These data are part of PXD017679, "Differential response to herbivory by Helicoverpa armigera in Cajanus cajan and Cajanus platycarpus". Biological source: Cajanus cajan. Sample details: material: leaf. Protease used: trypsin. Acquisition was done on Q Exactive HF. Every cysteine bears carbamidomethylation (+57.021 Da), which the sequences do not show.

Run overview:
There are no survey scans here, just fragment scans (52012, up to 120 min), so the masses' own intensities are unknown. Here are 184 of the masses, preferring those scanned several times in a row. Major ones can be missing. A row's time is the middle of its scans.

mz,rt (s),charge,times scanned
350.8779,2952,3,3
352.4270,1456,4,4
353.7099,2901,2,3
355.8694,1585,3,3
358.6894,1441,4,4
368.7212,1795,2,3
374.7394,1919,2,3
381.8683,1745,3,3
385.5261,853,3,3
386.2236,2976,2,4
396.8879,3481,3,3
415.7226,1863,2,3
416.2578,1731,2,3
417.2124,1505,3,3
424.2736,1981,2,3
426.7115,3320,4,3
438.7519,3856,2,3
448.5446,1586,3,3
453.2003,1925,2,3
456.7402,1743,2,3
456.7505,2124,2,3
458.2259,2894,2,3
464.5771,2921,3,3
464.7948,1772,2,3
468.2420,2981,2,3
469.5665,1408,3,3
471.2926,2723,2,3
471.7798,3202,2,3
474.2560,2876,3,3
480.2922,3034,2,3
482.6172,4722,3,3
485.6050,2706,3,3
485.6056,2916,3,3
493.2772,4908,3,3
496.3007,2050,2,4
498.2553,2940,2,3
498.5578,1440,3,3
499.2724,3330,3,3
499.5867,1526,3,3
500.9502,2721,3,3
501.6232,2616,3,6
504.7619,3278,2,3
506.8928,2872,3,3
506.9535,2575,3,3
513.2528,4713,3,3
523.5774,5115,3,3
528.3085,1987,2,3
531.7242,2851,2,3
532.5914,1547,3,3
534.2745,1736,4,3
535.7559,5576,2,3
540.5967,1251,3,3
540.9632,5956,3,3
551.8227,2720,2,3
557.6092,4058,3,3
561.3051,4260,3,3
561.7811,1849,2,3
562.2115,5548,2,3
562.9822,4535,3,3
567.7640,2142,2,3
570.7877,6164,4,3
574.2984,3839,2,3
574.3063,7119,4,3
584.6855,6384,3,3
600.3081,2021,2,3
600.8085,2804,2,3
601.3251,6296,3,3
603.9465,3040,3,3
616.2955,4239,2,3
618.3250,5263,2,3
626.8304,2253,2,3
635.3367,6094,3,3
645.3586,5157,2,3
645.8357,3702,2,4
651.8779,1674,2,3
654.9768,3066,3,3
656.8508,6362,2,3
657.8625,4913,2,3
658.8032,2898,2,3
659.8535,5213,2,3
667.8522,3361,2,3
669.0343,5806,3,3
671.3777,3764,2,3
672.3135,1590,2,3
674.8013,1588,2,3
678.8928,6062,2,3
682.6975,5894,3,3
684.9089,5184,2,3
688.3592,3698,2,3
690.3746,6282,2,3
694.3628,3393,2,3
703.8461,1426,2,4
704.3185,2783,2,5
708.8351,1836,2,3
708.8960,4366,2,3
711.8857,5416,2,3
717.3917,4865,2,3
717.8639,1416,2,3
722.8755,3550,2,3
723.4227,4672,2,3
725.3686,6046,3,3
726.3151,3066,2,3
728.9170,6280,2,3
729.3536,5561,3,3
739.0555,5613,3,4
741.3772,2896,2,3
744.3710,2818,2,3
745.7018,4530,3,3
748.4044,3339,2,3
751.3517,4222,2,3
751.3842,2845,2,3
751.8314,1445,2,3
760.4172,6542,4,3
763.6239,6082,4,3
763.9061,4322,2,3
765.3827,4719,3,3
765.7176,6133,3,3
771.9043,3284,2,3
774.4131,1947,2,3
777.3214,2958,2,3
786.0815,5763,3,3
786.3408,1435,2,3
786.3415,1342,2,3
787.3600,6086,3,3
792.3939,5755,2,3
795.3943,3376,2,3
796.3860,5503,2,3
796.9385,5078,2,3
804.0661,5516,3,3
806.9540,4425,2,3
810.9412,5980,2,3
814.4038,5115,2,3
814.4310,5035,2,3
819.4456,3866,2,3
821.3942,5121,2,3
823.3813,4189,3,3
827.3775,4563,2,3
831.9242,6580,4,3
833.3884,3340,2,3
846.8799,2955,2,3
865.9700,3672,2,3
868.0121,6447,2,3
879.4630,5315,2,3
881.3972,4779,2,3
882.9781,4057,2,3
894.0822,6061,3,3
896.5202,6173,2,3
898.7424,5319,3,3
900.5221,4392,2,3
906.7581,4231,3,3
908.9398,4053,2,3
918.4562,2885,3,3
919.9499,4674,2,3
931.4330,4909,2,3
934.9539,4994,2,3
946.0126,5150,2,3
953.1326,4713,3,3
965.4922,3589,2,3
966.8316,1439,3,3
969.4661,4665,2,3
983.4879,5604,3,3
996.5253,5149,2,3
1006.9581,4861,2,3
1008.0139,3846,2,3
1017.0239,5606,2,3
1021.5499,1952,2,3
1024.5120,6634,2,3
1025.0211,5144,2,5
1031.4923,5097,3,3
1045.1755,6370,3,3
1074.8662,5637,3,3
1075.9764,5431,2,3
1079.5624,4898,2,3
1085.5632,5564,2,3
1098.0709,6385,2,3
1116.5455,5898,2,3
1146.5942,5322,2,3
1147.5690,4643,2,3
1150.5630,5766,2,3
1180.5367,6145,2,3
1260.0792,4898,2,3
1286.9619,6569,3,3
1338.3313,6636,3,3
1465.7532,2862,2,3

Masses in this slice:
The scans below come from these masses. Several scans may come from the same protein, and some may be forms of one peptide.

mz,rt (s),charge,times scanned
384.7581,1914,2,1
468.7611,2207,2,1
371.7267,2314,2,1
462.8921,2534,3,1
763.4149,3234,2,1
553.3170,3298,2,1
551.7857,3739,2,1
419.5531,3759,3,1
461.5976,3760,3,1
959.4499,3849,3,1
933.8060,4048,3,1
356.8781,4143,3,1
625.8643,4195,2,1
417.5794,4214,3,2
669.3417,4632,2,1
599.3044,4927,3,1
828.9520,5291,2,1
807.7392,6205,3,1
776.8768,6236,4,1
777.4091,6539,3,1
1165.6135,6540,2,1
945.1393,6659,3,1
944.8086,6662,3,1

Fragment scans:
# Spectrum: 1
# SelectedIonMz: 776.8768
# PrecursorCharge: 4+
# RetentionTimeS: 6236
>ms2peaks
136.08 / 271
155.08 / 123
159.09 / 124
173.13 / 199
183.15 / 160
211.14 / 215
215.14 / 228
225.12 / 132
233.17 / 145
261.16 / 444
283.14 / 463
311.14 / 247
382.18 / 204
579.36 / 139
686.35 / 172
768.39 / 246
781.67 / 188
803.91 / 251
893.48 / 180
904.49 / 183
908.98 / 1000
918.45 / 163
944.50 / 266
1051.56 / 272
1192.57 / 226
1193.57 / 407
Interpreted peaks: y7 at 918.45, y9 +HH at 1192.57, y13²⁺ at 803.91, y15²⁺ +PL at 908.98, y16²⁺ +A at 944.50, b2 +YF at 311.14, b3 +A at 382.18, a2 at 283.14, PL-CO internal at 183.15, PL internal at 211.14, LT internal at 215.14, Y immonium at 136.08, W immonium at 159.09
Putative IDs:
  YFAFDNDGSSLAPLTTLVHHGYHDLWK (90%)

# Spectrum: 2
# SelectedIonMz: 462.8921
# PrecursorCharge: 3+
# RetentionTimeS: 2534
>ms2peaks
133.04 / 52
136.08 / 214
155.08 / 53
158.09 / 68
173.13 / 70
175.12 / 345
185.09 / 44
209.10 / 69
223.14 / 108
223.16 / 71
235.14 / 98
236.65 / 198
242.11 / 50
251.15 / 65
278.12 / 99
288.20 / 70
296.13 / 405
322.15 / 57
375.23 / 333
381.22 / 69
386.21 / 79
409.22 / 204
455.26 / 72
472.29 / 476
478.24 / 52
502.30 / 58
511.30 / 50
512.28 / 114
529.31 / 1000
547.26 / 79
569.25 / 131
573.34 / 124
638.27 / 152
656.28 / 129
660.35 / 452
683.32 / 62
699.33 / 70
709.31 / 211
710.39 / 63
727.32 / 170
Interpreted peaks: y1 +R at 175.12, y2 +I at 288.20, y3 +S at 375.23, y4 +P at 472.29, y4²⁺ at 236.65, y5 +G at 529.31, y6 +M at 660.35, b3 +SAH at 296.13, b4 +I at 409.22, b5 +C at 569.25, b6 +S at 656.28, b7 +A at 727.32, y1-NH3 at 158.09, y4-NH3 at 455.26, y5-H2O at 511.30, y5-NH3 at 512.28, b3-H2O at 278.12, b6-H2O at 638.27, b7-H2O at 709.31, a4 at 381.22, a7 at 699.33, GP internal at 155.08, PS internal at 185.09, AH internal at 209.10, HI-CO internal at 223.16, GPS internal at 242.11, HI internal at 251.15, C(cam) immonium at 133.04
Putative IDs:
  SAHICSAMGPSIR (99%)

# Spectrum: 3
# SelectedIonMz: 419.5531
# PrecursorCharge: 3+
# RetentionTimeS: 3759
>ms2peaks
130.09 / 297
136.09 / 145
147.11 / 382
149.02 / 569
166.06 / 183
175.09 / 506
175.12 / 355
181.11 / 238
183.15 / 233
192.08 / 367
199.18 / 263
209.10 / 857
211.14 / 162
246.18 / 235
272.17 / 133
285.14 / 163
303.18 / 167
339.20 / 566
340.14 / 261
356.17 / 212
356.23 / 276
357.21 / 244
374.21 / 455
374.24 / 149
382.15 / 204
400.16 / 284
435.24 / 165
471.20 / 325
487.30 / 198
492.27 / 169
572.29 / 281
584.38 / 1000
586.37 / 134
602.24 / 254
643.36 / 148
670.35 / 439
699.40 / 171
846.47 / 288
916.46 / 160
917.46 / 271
Interpreted peaks: y1 +K at 147.11, y2 +V at 246.18, y3 +Q at 374.24, y5 +PL at 584.38, y6 +D at 699.40, y7 +F at 846.47, y8²⁺ +H at 492.27, y1-NH3 at 130.09, y3-H2O at 356.23, y3-NH3 at 357.21, a2 at 175.09, PLQ internal at 339.20, MAH internal at 340.14, AHF internal at 356.17, HFD internal at 400.16, AHFD internal at 471.20
Putative IDs:
  AMAHFDPLQVK (99%)

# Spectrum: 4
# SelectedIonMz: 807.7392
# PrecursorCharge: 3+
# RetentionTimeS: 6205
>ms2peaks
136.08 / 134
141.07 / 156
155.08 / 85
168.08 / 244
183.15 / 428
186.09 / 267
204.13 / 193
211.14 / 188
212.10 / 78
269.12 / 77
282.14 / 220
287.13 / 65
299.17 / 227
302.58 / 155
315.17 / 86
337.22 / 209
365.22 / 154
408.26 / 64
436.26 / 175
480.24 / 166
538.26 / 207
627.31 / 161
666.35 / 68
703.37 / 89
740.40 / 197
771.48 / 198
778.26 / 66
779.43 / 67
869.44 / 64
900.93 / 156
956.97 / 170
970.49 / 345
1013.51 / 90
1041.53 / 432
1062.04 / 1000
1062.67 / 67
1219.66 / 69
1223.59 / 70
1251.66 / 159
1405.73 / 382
Interpreted peaks: y2 +GK at 204.13, y4 +FE at 480.24, y5 +F at 627.31, y6 +L at 740.40, y7 +E at 869.44, y8 +T at 970.49, y9 +A at 1041.53, y11 +PI at 1251.66, y13 +PG at 1405.73, y13²⁺ at 703.37, b3 +GTQ at 287.13, y3-H2O at 315.17, b2-H2O at 141.07, b3-H2O at 269.12, PGPI internal at 365.22, PGPIA internal at 436.26
Putative IDs:
  GTQITANCVAPGPIATELFFEGK (90%)

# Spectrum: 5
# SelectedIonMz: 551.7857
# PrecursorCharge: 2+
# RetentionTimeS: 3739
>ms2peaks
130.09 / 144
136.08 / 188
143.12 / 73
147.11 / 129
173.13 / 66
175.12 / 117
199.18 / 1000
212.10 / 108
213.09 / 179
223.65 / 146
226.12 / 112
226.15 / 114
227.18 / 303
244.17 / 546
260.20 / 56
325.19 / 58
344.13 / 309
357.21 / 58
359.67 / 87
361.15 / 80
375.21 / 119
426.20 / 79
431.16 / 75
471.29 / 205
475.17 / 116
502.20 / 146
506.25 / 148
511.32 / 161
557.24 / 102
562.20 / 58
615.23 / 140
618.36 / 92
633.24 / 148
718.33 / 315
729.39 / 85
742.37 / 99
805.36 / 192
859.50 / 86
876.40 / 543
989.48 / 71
Interpreted peaks: y1 +K at 147.11, y2 +P at 244.17, y3 +M at 375.21, y4 +M at 506.25, y6 +PD at 718.33, y6²⁺ at 359.67, y7 +S at 805.36, y8 +A at 876.40, y9 +I at 989.48, b2 +LI at 227.18, y1-NH3 at 130.09, y2-H2O at 226.15, a2 at 199.18, PD internal at 213.09, PDM internal at 344.13, SPDM internal at 431.16, PDMM internal at 475.17
Putative IDs:
  LIASPDMMPK (99%)

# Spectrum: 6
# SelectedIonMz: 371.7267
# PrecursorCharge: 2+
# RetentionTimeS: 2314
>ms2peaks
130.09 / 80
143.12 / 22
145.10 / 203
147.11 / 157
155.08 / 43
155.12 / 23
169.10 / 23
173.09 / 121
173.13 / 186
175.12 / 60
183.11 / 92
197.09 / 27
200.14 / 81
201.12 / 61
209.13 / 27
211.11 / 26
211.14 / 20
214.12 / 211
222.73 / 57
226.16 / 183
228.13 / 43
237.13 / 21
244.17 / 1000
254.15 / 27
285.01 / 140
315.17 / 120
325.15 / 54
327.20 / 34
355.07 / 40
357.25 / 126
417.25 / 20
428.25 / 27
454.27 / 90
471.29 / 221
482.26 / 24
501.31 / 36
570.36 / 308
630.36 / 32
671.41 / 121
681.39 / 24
Interpreted peaks: y1 +K at 147.11, y2 +P at 244.17, y3 +L at 357.25, y4 +N at 471.29, y5 +V at 570.36, y6 +T at 671.41, b2 +AT at 173.09, y1-NH3 at 130.09, y2-H2O at 226.16, y4-NH3 at 454.27, y6-H2O²⁺ at 327.20, b2-H2O at 155.08, b3-H2O at 254.15, b5-NH3 at 482.26, a2 at 145.10, TV-CO internal at 173.13, TV-H2O internal at 183.11, NL-CO internal at 200.14, TV internal at 201.12, LP internal at 211.14, VN internal at 214.12, NL internal at 228.13, TVN internal at 315.17, TVNL internal at 428.25
Putative IDs:
  ATVNLPK (99%)

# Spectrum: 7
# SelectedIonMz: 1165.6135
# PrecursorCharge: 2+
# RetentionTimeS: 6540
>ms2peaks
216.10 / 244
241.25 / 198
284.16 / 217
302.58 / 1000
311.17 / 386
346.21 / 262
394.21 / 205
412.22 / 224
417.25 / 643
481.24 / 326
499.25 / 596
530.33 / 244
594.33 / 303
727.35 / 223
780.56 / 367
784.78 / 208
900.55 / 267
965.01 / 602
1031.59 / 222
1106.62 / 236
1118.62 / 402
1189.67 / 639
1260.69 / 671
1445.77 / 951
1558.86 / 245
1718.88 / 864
Interpreted peaks: y4 at 346.21, y5 +A at 417.25, y6 +L at 530.33, y10 at 900.55, y11 +M at 1031.59, y12 +S at 1118.62, y13 +A at 1189.67, y14 +A at 1260.69, y16 +GQ at 1445.77, y17 +L at 1558.86, y18 +C at 1718.88, b3 +SPV at 284.16, b5 +NT at 499.25, b5-H2O at 481.24, b6-H2O at 594.33, NT internal at 216.10, PVN internal at 311.17, PVNT internal at 412.22
Putative IDs:
  SPVNTICLGQAASMGSLLLAAGAK (99%)

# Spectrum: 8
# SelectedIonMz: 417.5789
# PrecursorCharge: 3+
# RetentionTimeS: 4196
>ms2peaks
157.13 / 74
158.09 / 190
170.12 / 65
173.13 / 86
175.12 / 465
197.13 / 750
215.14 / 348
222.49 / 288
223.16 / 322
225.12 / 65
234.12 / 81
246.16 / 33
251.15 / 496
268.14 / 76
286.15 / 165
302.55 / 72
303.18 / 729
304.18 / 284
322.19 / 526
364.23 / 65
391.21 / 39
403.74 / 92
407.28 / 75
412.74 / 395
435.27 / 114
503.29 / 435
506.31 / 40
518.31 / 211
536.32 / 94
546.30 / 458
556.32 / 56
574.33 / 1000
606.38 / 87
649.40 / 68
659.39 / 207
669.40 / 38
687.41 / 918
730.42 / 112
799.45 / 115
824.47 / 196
Interpreted peaks: y1 +R at 175.12, y2 +A at 246.16, y3 +G at 303.18, y5 +SL at 503.29, y6 +A at 574.33, y7 +L at 687.41, y8 +H at 824.47, y8²⁺ at 412.74, y1-NH3 at 158.09, y3-NH3 at 286.15, y6-H2O at 556.32, y7-H2O at 669.40, y8-H2O²⁺ at 403.74, b2-H2O at 225.12, b5-H2O at 546.30, b6-H2O at 659.39, b7-H2O at 730.42, a2 at 215.14, LH-CO internal at 223.16, LH internal at 251.15, ALH internal at 322.19, LHL internal at 364.23, IALH internal at 435.27
Putative IDs:
  EIALHLASLGAR (99%)

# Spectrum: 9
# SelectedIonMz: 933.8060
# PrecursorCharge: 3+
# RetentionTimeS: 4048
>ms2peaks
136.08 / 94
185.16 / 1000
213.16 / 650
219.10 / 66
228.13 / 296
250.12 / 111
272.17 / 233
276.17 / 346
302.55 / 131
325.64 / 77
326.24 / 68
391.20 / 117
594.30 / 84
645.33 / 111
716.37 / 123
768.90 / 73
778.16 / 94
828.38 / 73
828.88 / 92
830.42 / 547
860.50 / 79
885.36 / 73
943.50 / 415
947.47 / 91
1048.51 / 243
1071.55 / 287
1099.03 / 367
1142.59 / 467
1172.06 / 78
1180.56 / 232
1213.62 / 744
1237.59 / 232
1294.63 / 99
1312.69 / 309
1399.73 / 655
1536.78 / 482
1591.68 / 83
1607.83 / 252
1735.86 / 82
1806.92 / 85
Interpreted peaks: y2 +PR at 272.17, y6 at 645.33, y7 +A at 716.37, y8 +N at 830.42, y9 +I at 943.50, y10 +Q at 1071.55, y11 +A at 1142.59, y12 +A at 1213.62, y13 +V at 1312.69, y15 +H[Oxidation]A at 1536.78, y15²⁺ at 768.90, y16 +A at 1607.83, y17 +Q at 1735.86, y18 +A at 1806.92, y19²⁺ +S at 947.47, y21²⁺ +SD at 1048.51, y22²⁺ +T at 1099.03, y23²⁺ +Y at 1180.56, y24²⁺ +N at 1237.59, b2 +LV at 213.16, b3 +I at 326.24, y23-NH3²⁺ at 1172.06, a2 at 185.16, IN internal at 228.13, INY internal at 391.20, Y immonium at 136.08
Putative IDs:
  LVINYTSDSAQAH[Oxidation]AVAAQINANSATPR (45%)
  something unlisted (55%)

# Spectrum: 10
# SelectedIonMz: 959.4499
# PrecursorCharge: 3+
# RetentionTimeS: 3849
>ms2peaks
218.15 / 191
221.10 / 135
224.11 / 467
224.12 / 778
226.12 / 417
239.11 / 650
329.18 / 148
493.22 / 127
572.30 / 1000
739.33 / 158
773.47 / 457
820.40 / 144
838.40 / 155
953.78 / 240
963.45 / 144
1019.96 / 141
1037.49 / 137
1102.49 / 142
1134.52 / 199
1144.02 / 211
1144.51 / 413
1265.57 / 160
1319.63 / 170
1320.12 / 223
Interpreted peaks: y2 +AK at 218.15, y5 +PQE at 572.30, y17²⁺ at 1019.96, b2 +HT at 239.11, b7 at 739.33, b8 +V at 838.40, b17²⁺ at 963.45, b19²⁺ +FM at 1102.49, b22²⁺ +TPQ at 1265.57, y3-H2O at 329.18, b2-H2O at 221.10, b5-H2O at 493.22, b8-H2O at 820.40, b20-H2O²⁺ at 1144.02, b20-NH3²⁺ at 1144.51, PQ internal at 226.12
Putative IDs:
  HTGQSVEVIQTNMDRDNFMTPQEAK (90%)

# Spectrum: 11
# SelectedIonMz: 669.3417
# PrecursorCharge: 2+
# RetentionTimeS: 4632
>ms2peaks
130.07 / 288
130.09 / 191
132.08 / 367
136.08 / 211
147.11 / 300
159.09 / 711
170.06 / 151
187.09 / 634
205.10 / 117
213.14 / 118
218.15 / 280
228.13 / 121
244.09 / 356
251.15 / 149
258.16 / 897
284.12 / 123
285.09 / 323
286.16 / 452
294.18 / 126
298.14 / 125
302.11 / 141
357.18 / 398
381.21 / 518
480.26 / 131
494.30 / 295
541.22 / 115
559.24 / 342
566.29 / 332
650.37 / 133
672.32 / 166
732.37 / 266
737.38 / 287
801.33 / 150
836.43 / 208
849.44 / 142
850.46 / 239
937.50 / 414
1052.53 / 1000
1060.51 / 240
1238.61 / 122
Interpreted peaks: y1 +K at 147.11, y2 +A at 218.15, y3 +Y at 381.21, y4 +L at 494.30, y6 +NE at 737.38, y7 +L at 850.46, y8 +S at 937.50, y9 +D at 1052.53, y10 +W at 1238.61, b2 +VW at 286.16, y1-NH3 at 130.09, a2 at 258.16, LN internal at 228.13, NE internal at 244.09, WD internal at 302.11, LNE internal at 357.18, Y immonium at 136.08, W immonium at 159.09
Putative IDs:
  VWDSLNELYAK (99%)

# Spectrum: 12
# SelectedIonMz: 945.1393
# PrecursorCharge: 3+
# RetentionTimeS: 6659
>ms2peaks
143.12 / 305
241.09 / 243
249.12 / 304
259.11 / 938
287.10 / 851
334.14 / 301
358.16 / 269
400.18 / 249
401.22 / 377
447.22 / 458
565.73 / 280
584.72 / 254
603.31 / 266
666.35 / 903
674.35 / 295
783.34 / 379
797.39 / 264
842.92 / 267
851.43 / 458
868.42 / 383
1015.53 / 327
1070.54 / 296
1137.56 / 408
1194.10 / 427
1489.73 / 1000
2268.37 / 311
Interpreted peaks: y6 at 603.31, y7 +A at 674.35, y19²⁺ at 1015.53, y21²⁺ +DE at 1137.56, b3 +EFG at 334.14, b4 +I at 447.22, b22²⁺ at 1194.10, y11-H2O at 1070.54, y16-H2O²⁺ at 842.92, b2-H2O at 259.11, a2 at 249.12, IDE internal at 358.16, VGNE internal at 400.18
Putative IDs:
  EFGIIDEVIDQ[Deamidated]RPMTLVSDAVGNEGK (30%)
  something unlisted (70%)

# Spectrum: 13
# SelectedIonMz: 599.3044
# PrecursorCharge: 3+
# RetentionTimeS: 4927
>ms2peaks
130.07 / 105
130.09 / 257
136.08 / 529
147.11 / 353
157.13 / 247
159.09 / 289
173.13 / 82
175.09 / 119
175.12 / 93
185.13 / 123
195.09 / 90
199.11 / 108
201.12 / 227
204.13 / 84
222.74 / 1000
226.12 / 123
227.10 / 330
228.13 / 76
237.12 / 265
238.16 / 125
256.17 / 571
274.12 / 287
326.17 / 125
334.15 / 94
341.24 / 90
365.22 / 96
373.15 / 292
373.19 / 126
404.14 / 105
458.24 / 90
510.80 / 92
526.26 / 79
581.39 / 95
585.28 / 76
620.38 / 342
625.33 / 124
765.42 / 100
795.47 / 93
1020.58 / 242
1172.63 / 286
Interpreted peaks: -
Putative IDs: unknown

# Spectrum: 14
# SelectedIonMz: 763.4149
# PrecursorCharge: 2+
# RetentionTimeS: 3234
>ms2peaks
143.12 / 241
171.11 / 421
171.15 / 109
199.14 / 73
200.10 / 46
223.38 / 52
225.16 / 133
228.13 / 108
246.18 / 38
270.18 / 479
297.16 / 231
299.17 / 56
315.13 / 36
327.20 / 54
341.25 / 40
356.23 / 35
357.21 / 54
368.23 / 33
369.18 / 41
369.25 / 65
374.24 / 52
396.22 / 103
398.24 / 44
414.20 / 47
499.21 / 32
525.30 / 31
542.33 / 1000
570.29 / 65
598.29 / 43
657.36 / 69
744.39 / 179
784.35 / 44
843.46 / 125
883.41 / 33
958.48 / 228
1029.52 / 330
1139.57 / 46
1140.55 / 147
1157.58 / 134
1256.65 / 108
Interpreted peaks: y2 +VK at 246.18, y3 +Q at 374.24, y5 +PA at 542.33, y6 +D at 657.36, y7 +S at 744.39, y8 +V at 843.46, y9 +D at 958.48, y10 +A at 1029.52, y11 +Q at 1157.58, y12 +V at 1256.65, b2 +AV at 171.11, b3 +V at 270.18, b4 +V at 369.25, y3-H2O at 356.23, y3-NH3 at 357.21, y5-NH3 at 525.30, y11-H2O at 1139.57, y11-NH3 at 1140.55, y11-H2O²⁺ at 570.29, a2 at 143.12, a4 at 341.25, VV-CO internal at 171.15, VV internal at 199.14, QA internal at 200.10, VQ internal at 228.13, PAQ internal at 297.16, VQA internal at 299.17, QAD internal at 315.13, VVQ internal at 327.20, PAQV internal at 396.22, VVQA internal at 398.24, VQAD internal at 414.20
Putative IDs:
  AVVVQADVSDPAQVK (99%)

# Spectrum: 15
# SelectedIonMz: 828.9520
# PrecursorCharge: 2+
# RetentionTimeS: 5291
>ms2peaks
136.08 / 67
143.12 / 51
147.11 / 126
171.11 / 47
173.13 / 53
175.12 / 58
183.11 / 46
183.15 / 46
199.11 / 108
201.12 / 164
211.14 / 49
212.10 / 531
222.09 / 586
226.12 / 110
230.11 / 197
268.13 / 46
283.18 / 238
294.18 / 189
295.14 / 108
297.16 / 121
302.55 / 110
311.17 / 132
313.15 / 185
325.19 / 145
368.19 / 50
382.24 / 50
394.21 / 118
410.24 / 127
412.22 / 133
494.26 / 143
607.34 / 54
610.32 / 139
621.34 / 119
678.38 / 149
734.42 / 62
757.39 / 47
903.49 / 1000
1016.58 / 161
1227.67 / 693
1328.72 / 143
Interpreted peaks: y1 +K at 147.11, y2 +F at 294.18, y4 +AE at 494.26, y5 +I at 607.34, y6 +A at 678.38, y8 +PQ at 903.49, y9 +I at 1016.58, y11 +PN at 1227.67, y12 +T at 1328.72, b3 +AGT at 230.11, b3-H2O at 212.10, b4-H2O at 311.17, b5-H2O at 412.22, TP-CO internal at 171.11, TV-CO internal at 173.13, TV-H2O internal at 183.11, IP-CO internal at 183.15, TP internal at 199.11, TV internal at 201.12, IP internal at 211.14, PQ internal at 226.12, TPN-H2O internal at 295.14, PQA internal at 297.16, TPN internal at 313.15, PNI internal at 325.19, IPQA internal at 410.24, PQAIAE internal at 610.32, PNIPQA internal at 621.34
Putative IDs:
  AGTVTPNIPQAIAEFK (99%)

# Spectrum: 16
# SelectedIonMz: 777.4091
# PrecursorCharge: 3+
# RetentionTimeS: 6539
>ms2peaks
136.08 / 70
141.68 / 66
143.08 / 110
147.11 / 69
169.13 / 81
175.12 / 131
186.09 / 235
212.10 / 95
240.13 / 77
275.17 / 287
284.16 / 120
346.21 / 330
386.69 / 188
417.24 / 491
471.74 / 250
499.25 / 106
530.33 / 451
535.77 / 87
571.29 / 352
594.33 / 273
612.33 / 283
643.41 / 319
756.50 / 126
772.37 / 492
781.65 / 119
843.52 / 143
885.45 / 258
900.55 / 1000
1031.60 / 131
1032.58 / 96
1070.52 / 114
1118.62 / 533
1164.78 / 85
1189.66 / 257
Same neutral mass as scan 7, at another charge and at about the same time. Shared peaks include scan 7's b5, y4, y5, y6, y10, y11, y12 and y13.
Interpreted peaks: y1 +K at 147.11, y3 +GA at 275.17, y4 +A at 346.21, y5 +A at 417.24, y6 +L at 530.33, y7 +L at 643.41, y8 +L at 756.50, y9 +S at 843.52, y10 +G at 900.55, y11 +M at 1031.60, y12 +S at 1118.62, y13 +A at 1189.66, b3 +SPV at 284.16, b5 +NT at 499.25, b6 +I at 612.33, b7 +C at 772.37, b8 +L at 885.45, b10 +GQ at 1070.52, b6-H2O at 594.33, AA internal at 143.08, GQ internal at 186.09
Putative IDs:
  SPVNTICLGQAASMGSLLLAAGAK (98%)

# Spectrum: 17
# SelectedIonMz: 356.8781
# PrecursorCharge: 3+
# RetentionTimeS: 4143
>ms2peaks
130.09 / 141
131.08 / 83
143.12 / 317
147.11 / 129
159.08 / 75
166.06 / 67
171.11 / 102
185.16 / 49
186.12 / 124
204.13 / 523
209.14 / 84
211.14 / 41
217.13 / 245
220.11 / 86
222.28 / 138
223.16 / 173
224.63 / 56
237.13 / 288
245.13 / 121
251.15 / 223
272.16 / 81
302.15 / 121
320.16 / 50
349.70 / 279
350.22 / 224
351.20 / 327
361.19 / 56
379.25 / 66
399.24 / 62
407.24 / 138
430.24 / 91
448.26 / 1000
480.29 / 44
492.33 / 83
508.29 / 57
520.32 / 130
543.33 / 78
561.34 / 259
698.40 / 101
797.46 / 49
Interpreted peaks: y1 +K at 147.11, y2 +G at 204.13, y3 +F at 351.20, y4 +P at 448.26, y4²⁺ at 224.63, y5 +L at 561.34, y6 +H at 698.40, y6²⁺ at 349.70, y7 +V at 797.46, y7²⁺ at 399.24, b2 +TG at 159.08, b3 +I at 272.16, b5 +VH at 508.29, y1-NH3 at 130.09, y2-H2O at 186.12, y4-H2O at 430.24, a2 at 131.08, a5 at 480.29, GI-CO internal at 143.12, GI internal at 171.11, VH-CO internal at 209.14, LP internal at 211.14, PF-CO internal at 217.13, HL-CO internal at 223.16, VH internal at 237.13, PF internal at 245.13, HL internal at 251.15, PFG internal at 302.15, IVH internal at 350.22, GIVH internal at 407.24
Putative IDs:
  TGIVHLPFGK (99%)

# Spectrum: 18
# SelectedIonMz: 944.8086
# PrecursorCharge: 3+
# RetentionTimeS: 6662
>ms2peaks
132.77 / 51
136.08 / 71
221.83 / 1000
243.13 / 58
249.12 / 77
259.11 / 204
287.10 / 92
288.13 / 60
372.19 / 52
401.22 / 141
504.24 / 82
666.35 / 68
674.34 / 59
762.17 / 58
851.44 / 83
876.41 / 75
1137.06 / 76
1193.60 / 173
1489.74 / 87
Interpreted peaks: y5 at 504.24, y7 +AV at 674.34, y9 +SD at 876.41, y16²⁺ at 851.44, y21²⁺ at 1137.06, b22²⁺ at 1193.60, b2-H2O at 259.11, a2 at 249.12
Putative IDs:
  EFGIIDEVIDQRPMTLVSDAVGNEGK (60%)
  something unlisted (40%)

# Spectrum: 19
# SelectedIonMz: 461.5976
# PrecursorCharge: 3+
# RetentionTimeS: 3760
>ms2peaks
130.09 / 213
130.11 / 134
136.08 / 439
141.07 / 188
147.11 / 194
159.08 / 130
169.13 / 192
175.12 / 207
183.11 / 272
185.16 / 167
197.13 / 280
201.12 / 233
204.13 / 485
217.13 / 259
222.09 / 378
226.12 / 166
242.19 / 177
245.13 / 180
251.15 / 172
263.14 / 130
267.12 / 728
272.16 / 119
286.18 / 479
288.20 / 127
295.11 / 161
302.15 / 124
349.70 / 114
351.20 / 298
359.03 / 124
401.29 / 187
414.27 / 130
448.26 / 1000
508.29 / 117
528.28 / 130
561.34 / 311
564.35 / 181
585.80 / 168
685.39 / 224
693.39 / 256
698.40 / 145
Compared with scan 17, this peptide measures about 314.16 Da heavier. Shared peaks include that scan's y1, y2, y3, y4, y5, y6 and y6²⁺.
Interpreted peaks: y1 +K at 147.11, y2 +G at 204.13, y3 +F at 351.20, y4 +P at 448.26, y5 +L at 561.34, y6 +H at 698.40, y6²⁺ at 349.70, b7 at 685.39, y1-NH3 at 130.09, a2 at 159.08, TGI internal at 272.16, PFG internal at 302.15
Putative IDs:
  ADKTGIVHLPFGK (99%)

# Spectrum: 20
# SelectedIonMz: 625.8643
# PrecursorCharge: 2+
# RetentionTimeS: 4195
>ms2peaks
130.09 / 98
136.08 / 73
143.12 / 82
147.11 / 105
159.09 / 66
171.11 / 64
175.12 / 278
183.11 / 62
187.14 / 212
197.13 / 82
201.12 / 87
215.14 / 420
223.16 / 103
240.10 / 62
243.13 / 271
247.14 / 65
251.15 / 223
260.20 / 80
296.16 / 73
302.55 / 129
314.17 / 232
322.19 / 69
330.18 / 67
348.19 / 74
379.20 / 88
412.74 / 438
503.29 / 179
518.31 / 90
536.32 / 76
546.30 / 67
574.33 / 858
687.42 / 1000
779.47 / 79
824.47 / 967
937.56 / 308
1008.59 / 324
The same neutral mass as scan 8, at another charge and at about the same time. The peaks in common include that scan's y1, y5, y6, y7, y8 and y8²⁺.
Interpreted peaks: y1 +R at 175.12, y5 at 503.29, y6 +A at 574.33, y7 +L at 687.42, y8 +H at 824.47, y8²⁺ at 412.74, y9 +L at 937.56, y10 +A at 1008.59, b2 +EI at 243.13, b3 +A at 314.17, b3-H2O at 296.16, b5-H2O at 546.30, a2 at 215.14, LG-CO internal at 143.12, LG internal at 171.11, SL-H2O internal at 183.11, SL internal at 201.12, LH-CO internal at 223.16, LH internal at 251.15, ALH internal at 322.19
Putative IDs:
  EIALHLASLGAR (99%)

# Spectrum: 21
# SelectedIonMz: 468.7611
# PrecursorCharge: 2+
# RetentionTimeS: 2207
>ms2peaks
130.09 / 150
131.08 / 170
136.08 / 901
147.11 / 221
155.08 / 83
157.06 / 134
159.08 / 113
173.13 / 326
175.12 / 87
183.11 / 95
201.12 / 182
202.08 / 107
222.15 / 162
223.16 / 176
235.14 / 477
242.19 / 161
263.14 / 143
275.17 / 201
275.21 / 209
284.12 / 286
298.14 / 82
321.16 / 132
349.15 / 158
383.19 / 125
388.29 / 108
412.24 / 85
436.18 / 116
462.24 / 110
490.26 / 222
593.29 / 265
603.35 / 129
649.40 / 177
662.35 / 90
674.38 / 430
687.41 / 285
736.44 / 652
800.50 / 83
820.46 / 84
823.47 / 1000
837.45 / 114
Interpreted peaks: y1 +K at 147.11, y3 +AG at 275.17, y5 +SQ at 490.26, y6 +L at 603.35, y7 +A at 674.38, y8 +Y at 837.45, b2 +VY at 263.14, b6 at 662.35, y1-NH3 at 130.09, a2 at 235.14, Y immonium at 136.08
Putative IDs:
  VYALSQAGK (99%)
Looks chimeric with: ISSGGFLKK/2 at m/z 468.78, with b2 at 201.12, y2 at 275.21, y3 at 388.29, y6 at 649.40, y7 at 736.44, y8 at 823.47

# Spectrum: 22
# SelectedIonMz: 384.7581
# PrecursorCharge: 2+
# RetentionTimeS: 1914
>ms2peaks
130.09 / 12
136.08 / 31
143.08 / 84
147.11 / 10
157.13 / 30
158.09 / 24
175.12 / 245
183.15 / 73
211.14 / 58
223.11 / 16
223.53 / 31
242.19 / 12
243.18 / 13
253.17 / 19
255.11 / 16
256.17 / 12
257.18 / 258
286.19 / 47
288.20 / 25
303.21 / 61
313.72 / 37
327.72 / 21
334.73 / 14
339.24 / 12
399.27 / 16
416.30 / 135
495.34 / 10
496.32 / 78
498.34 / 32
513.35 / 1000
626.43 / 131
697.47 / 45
Interpreted peaks: y1 +R at 175.12, y2 +K at 303.21, y3 +L at 416.30, y4 +P at 513.35, y4²⁺ at 257.18, y5 +L at 626.43, y5²⁺ at 313.72, y6 +A at 697.47, b2 +AA at 143.08, b3 +L at 256.17, y1-NH3 at 158.09, y2-NH3 at 286.19, y3-NH3 at 399.27, y4-H2O at 495.34, y4-NH3 at 496.32, LP-CO internal at 183.15, LP internal at 211.14, LK internal at 242.19, PLK internal at 339.24
Putative IDs:
  AALPLKR (99%)

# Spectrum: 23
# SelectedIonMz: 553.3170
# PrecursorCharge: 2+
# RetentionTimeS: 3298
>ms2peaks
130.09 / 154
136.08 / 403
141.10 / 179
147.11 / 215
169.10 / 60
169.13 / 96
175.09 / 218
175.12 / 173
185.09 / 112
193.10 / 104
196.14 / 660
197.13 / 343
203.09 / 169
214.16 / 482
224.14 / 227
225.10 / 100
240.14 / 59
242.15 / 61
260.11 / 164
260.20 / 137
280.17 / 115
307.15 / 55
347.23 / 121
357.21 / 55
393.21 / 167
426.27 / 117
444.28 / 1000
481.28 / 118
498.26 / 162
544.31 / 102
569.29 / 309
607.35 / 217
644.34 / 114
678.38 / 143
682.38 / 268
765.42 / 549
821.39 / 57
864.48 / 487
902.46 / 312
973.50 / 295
Interpreted peaks: y1 +K at 147.11, y2 +I at 260.20, y3 +S at 347.23, y4 +P at 444.28, y5 +Y at 607.35, y6 +A at 678.38, y7 +S at 765.42, y8 +V at 864.48, b2 +QI at 242.15, y1-NH3 at 130.09, y4-H2O at 426.27, b2-H2O at 224.14, b5-H2O at 481.28, b6-H2O at 644.34, a2 at 214.16, parent-H2O²⁺ at 544.31, PS internal at 185.09, Y immonium at 136.08
Putative IDs:
  QIVSAYPSIK (99%)

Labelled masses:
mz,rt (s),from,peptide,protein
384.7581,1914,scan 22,AALPLKR,Ribosomal protein (A0A151TLS8)
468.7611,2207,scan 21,VYALSQAGK,Isoliquiritigenin 2'-O-methyltransferase (A0A151QRR7)
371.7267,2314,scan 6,ATVNLPK,Ribosomal protein (A0A151TLS8)
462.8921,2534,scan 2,SAHICSAMGPSIR,Ribosomal protein (A0A151TLS8)
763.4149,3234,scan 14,AVVVQADVSDPAQVK,Short-chain type dehydrogenase/reductase (A0A151T9R7)
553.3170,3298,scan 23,QIVSAYPSIK,Isoliquiritigenin 2'-O-methyltransferase (A0A151QRR7)
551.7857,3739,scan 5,LIASPDMMPK,Ribosomal protein (A0A151TLS8)
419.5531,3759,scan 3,AMAHFDPLQVK,Isoliquiritigenin 2'-O-methyltransferase (A0A151QRR7)
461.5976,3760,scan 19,ADKTGIVHLPFGK,Ribosomal protein (A0A151TLS8)
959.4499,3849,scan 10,HTGQSVEVIQTNMDRDNFMTPQEAK,ATP-dependent Clp protease proteolytic subunit (A0A151TMX4)
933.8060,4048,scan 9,LVINYTSDSAQAH[Oxidation]AVAAQINANSATPR (only a guess),"Short-chain type dehydrogenase/reductase (A0A151T9R7), if the peptide is right"
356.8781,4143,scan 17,TGIVHLPFGK,Ribosomal protein (A0A151TLS8)
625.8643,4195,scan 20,EIALHLASLGAR,Short-chain type dehydrogenase/reductase (A0A151T9R7)
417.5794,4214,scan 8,EIALHLASLGAR,Short-chain type dehydrogenase/reductase (A0A151T9R7)
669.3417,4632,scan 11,VWDSLNELYAK,ATP-dependent Clp protease proteolytic subunit (A0A151TMX4)
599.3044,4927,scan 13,unlabelled,-
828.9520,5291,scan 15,AGTVTPNIPQAIAEFK,Ribosomal protein (A0A151TLS8)
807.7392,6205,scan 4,GTQITANCVAPGPIATELFFEGK,Short-chain type dehydrogenase/reductase (A0A151T9R7)
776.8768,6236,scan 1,YFAFDNDGSSLAPLTTLVHHGYHDLWK,Isoliquiritigenin 2'-O-methyltransferase (A0A151QRR7)
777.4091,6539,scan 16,SPVNTICLGQAASMGSLLLAAGAK,ATP-dependent Clp protease proteolytic subunit (A0A151TMX4)
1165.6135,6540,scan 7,SPVNTICLGQAASMGSLLLAAGAK,ATP-dependent Clp protease proteolytic subunit (A0A151TMX4)
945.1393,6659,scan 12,EFGIIDEVIDQ[Deamidated]RPMTLVSDAVGNEGK (only a guess),"ATP-dependent Clp protease proteolytic subunit (A0A151TMX4), if the peptide is right"
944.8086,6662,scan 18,EFGIIDEVIDQRPMTLVSDAVGNEGK (uncertain),"ATP-dependent Clp protease proteolytic subunit (A0A151TMX4), if the peptide is right"

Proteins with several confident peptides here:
- Scans 1, 3, 21 and 23: 4 peptides of Isoliquiritigenin 2'-O-methyltransferase (KK1_046248, A0A151QRR7). These scans cover residues 109-144, 184-194 and 222-231 of its 369 residues.
- Scans 2, 5, 6, 15, 17, 19 and 22: 7 peptides of Ribosomal protein (KK1_021573, A0A151TLS8). These scans cover residues 99-105, 166-172, 219-228, 247-262, 270-282 and 316-328 of its 342 residues.
- Scans 4, 8, 14 and 20: 3 peptides of Short-chain type dehydrogenase/reductase (KK1_018363, A0A151T9R7). These scans cover residues 31-42, 70-84 and 191-213 of its 263 residues. Scan 9 may belong here too.
- Scans 7, 10, 11 and 16: 3 peptides of ATP-dependent Clp protease proteolytic subunit (KK1_022027, A0A151TMX4). These scans cover residues 112-135 and 172-207 of its 238 residues. Scans 12 and 18 may belong here too.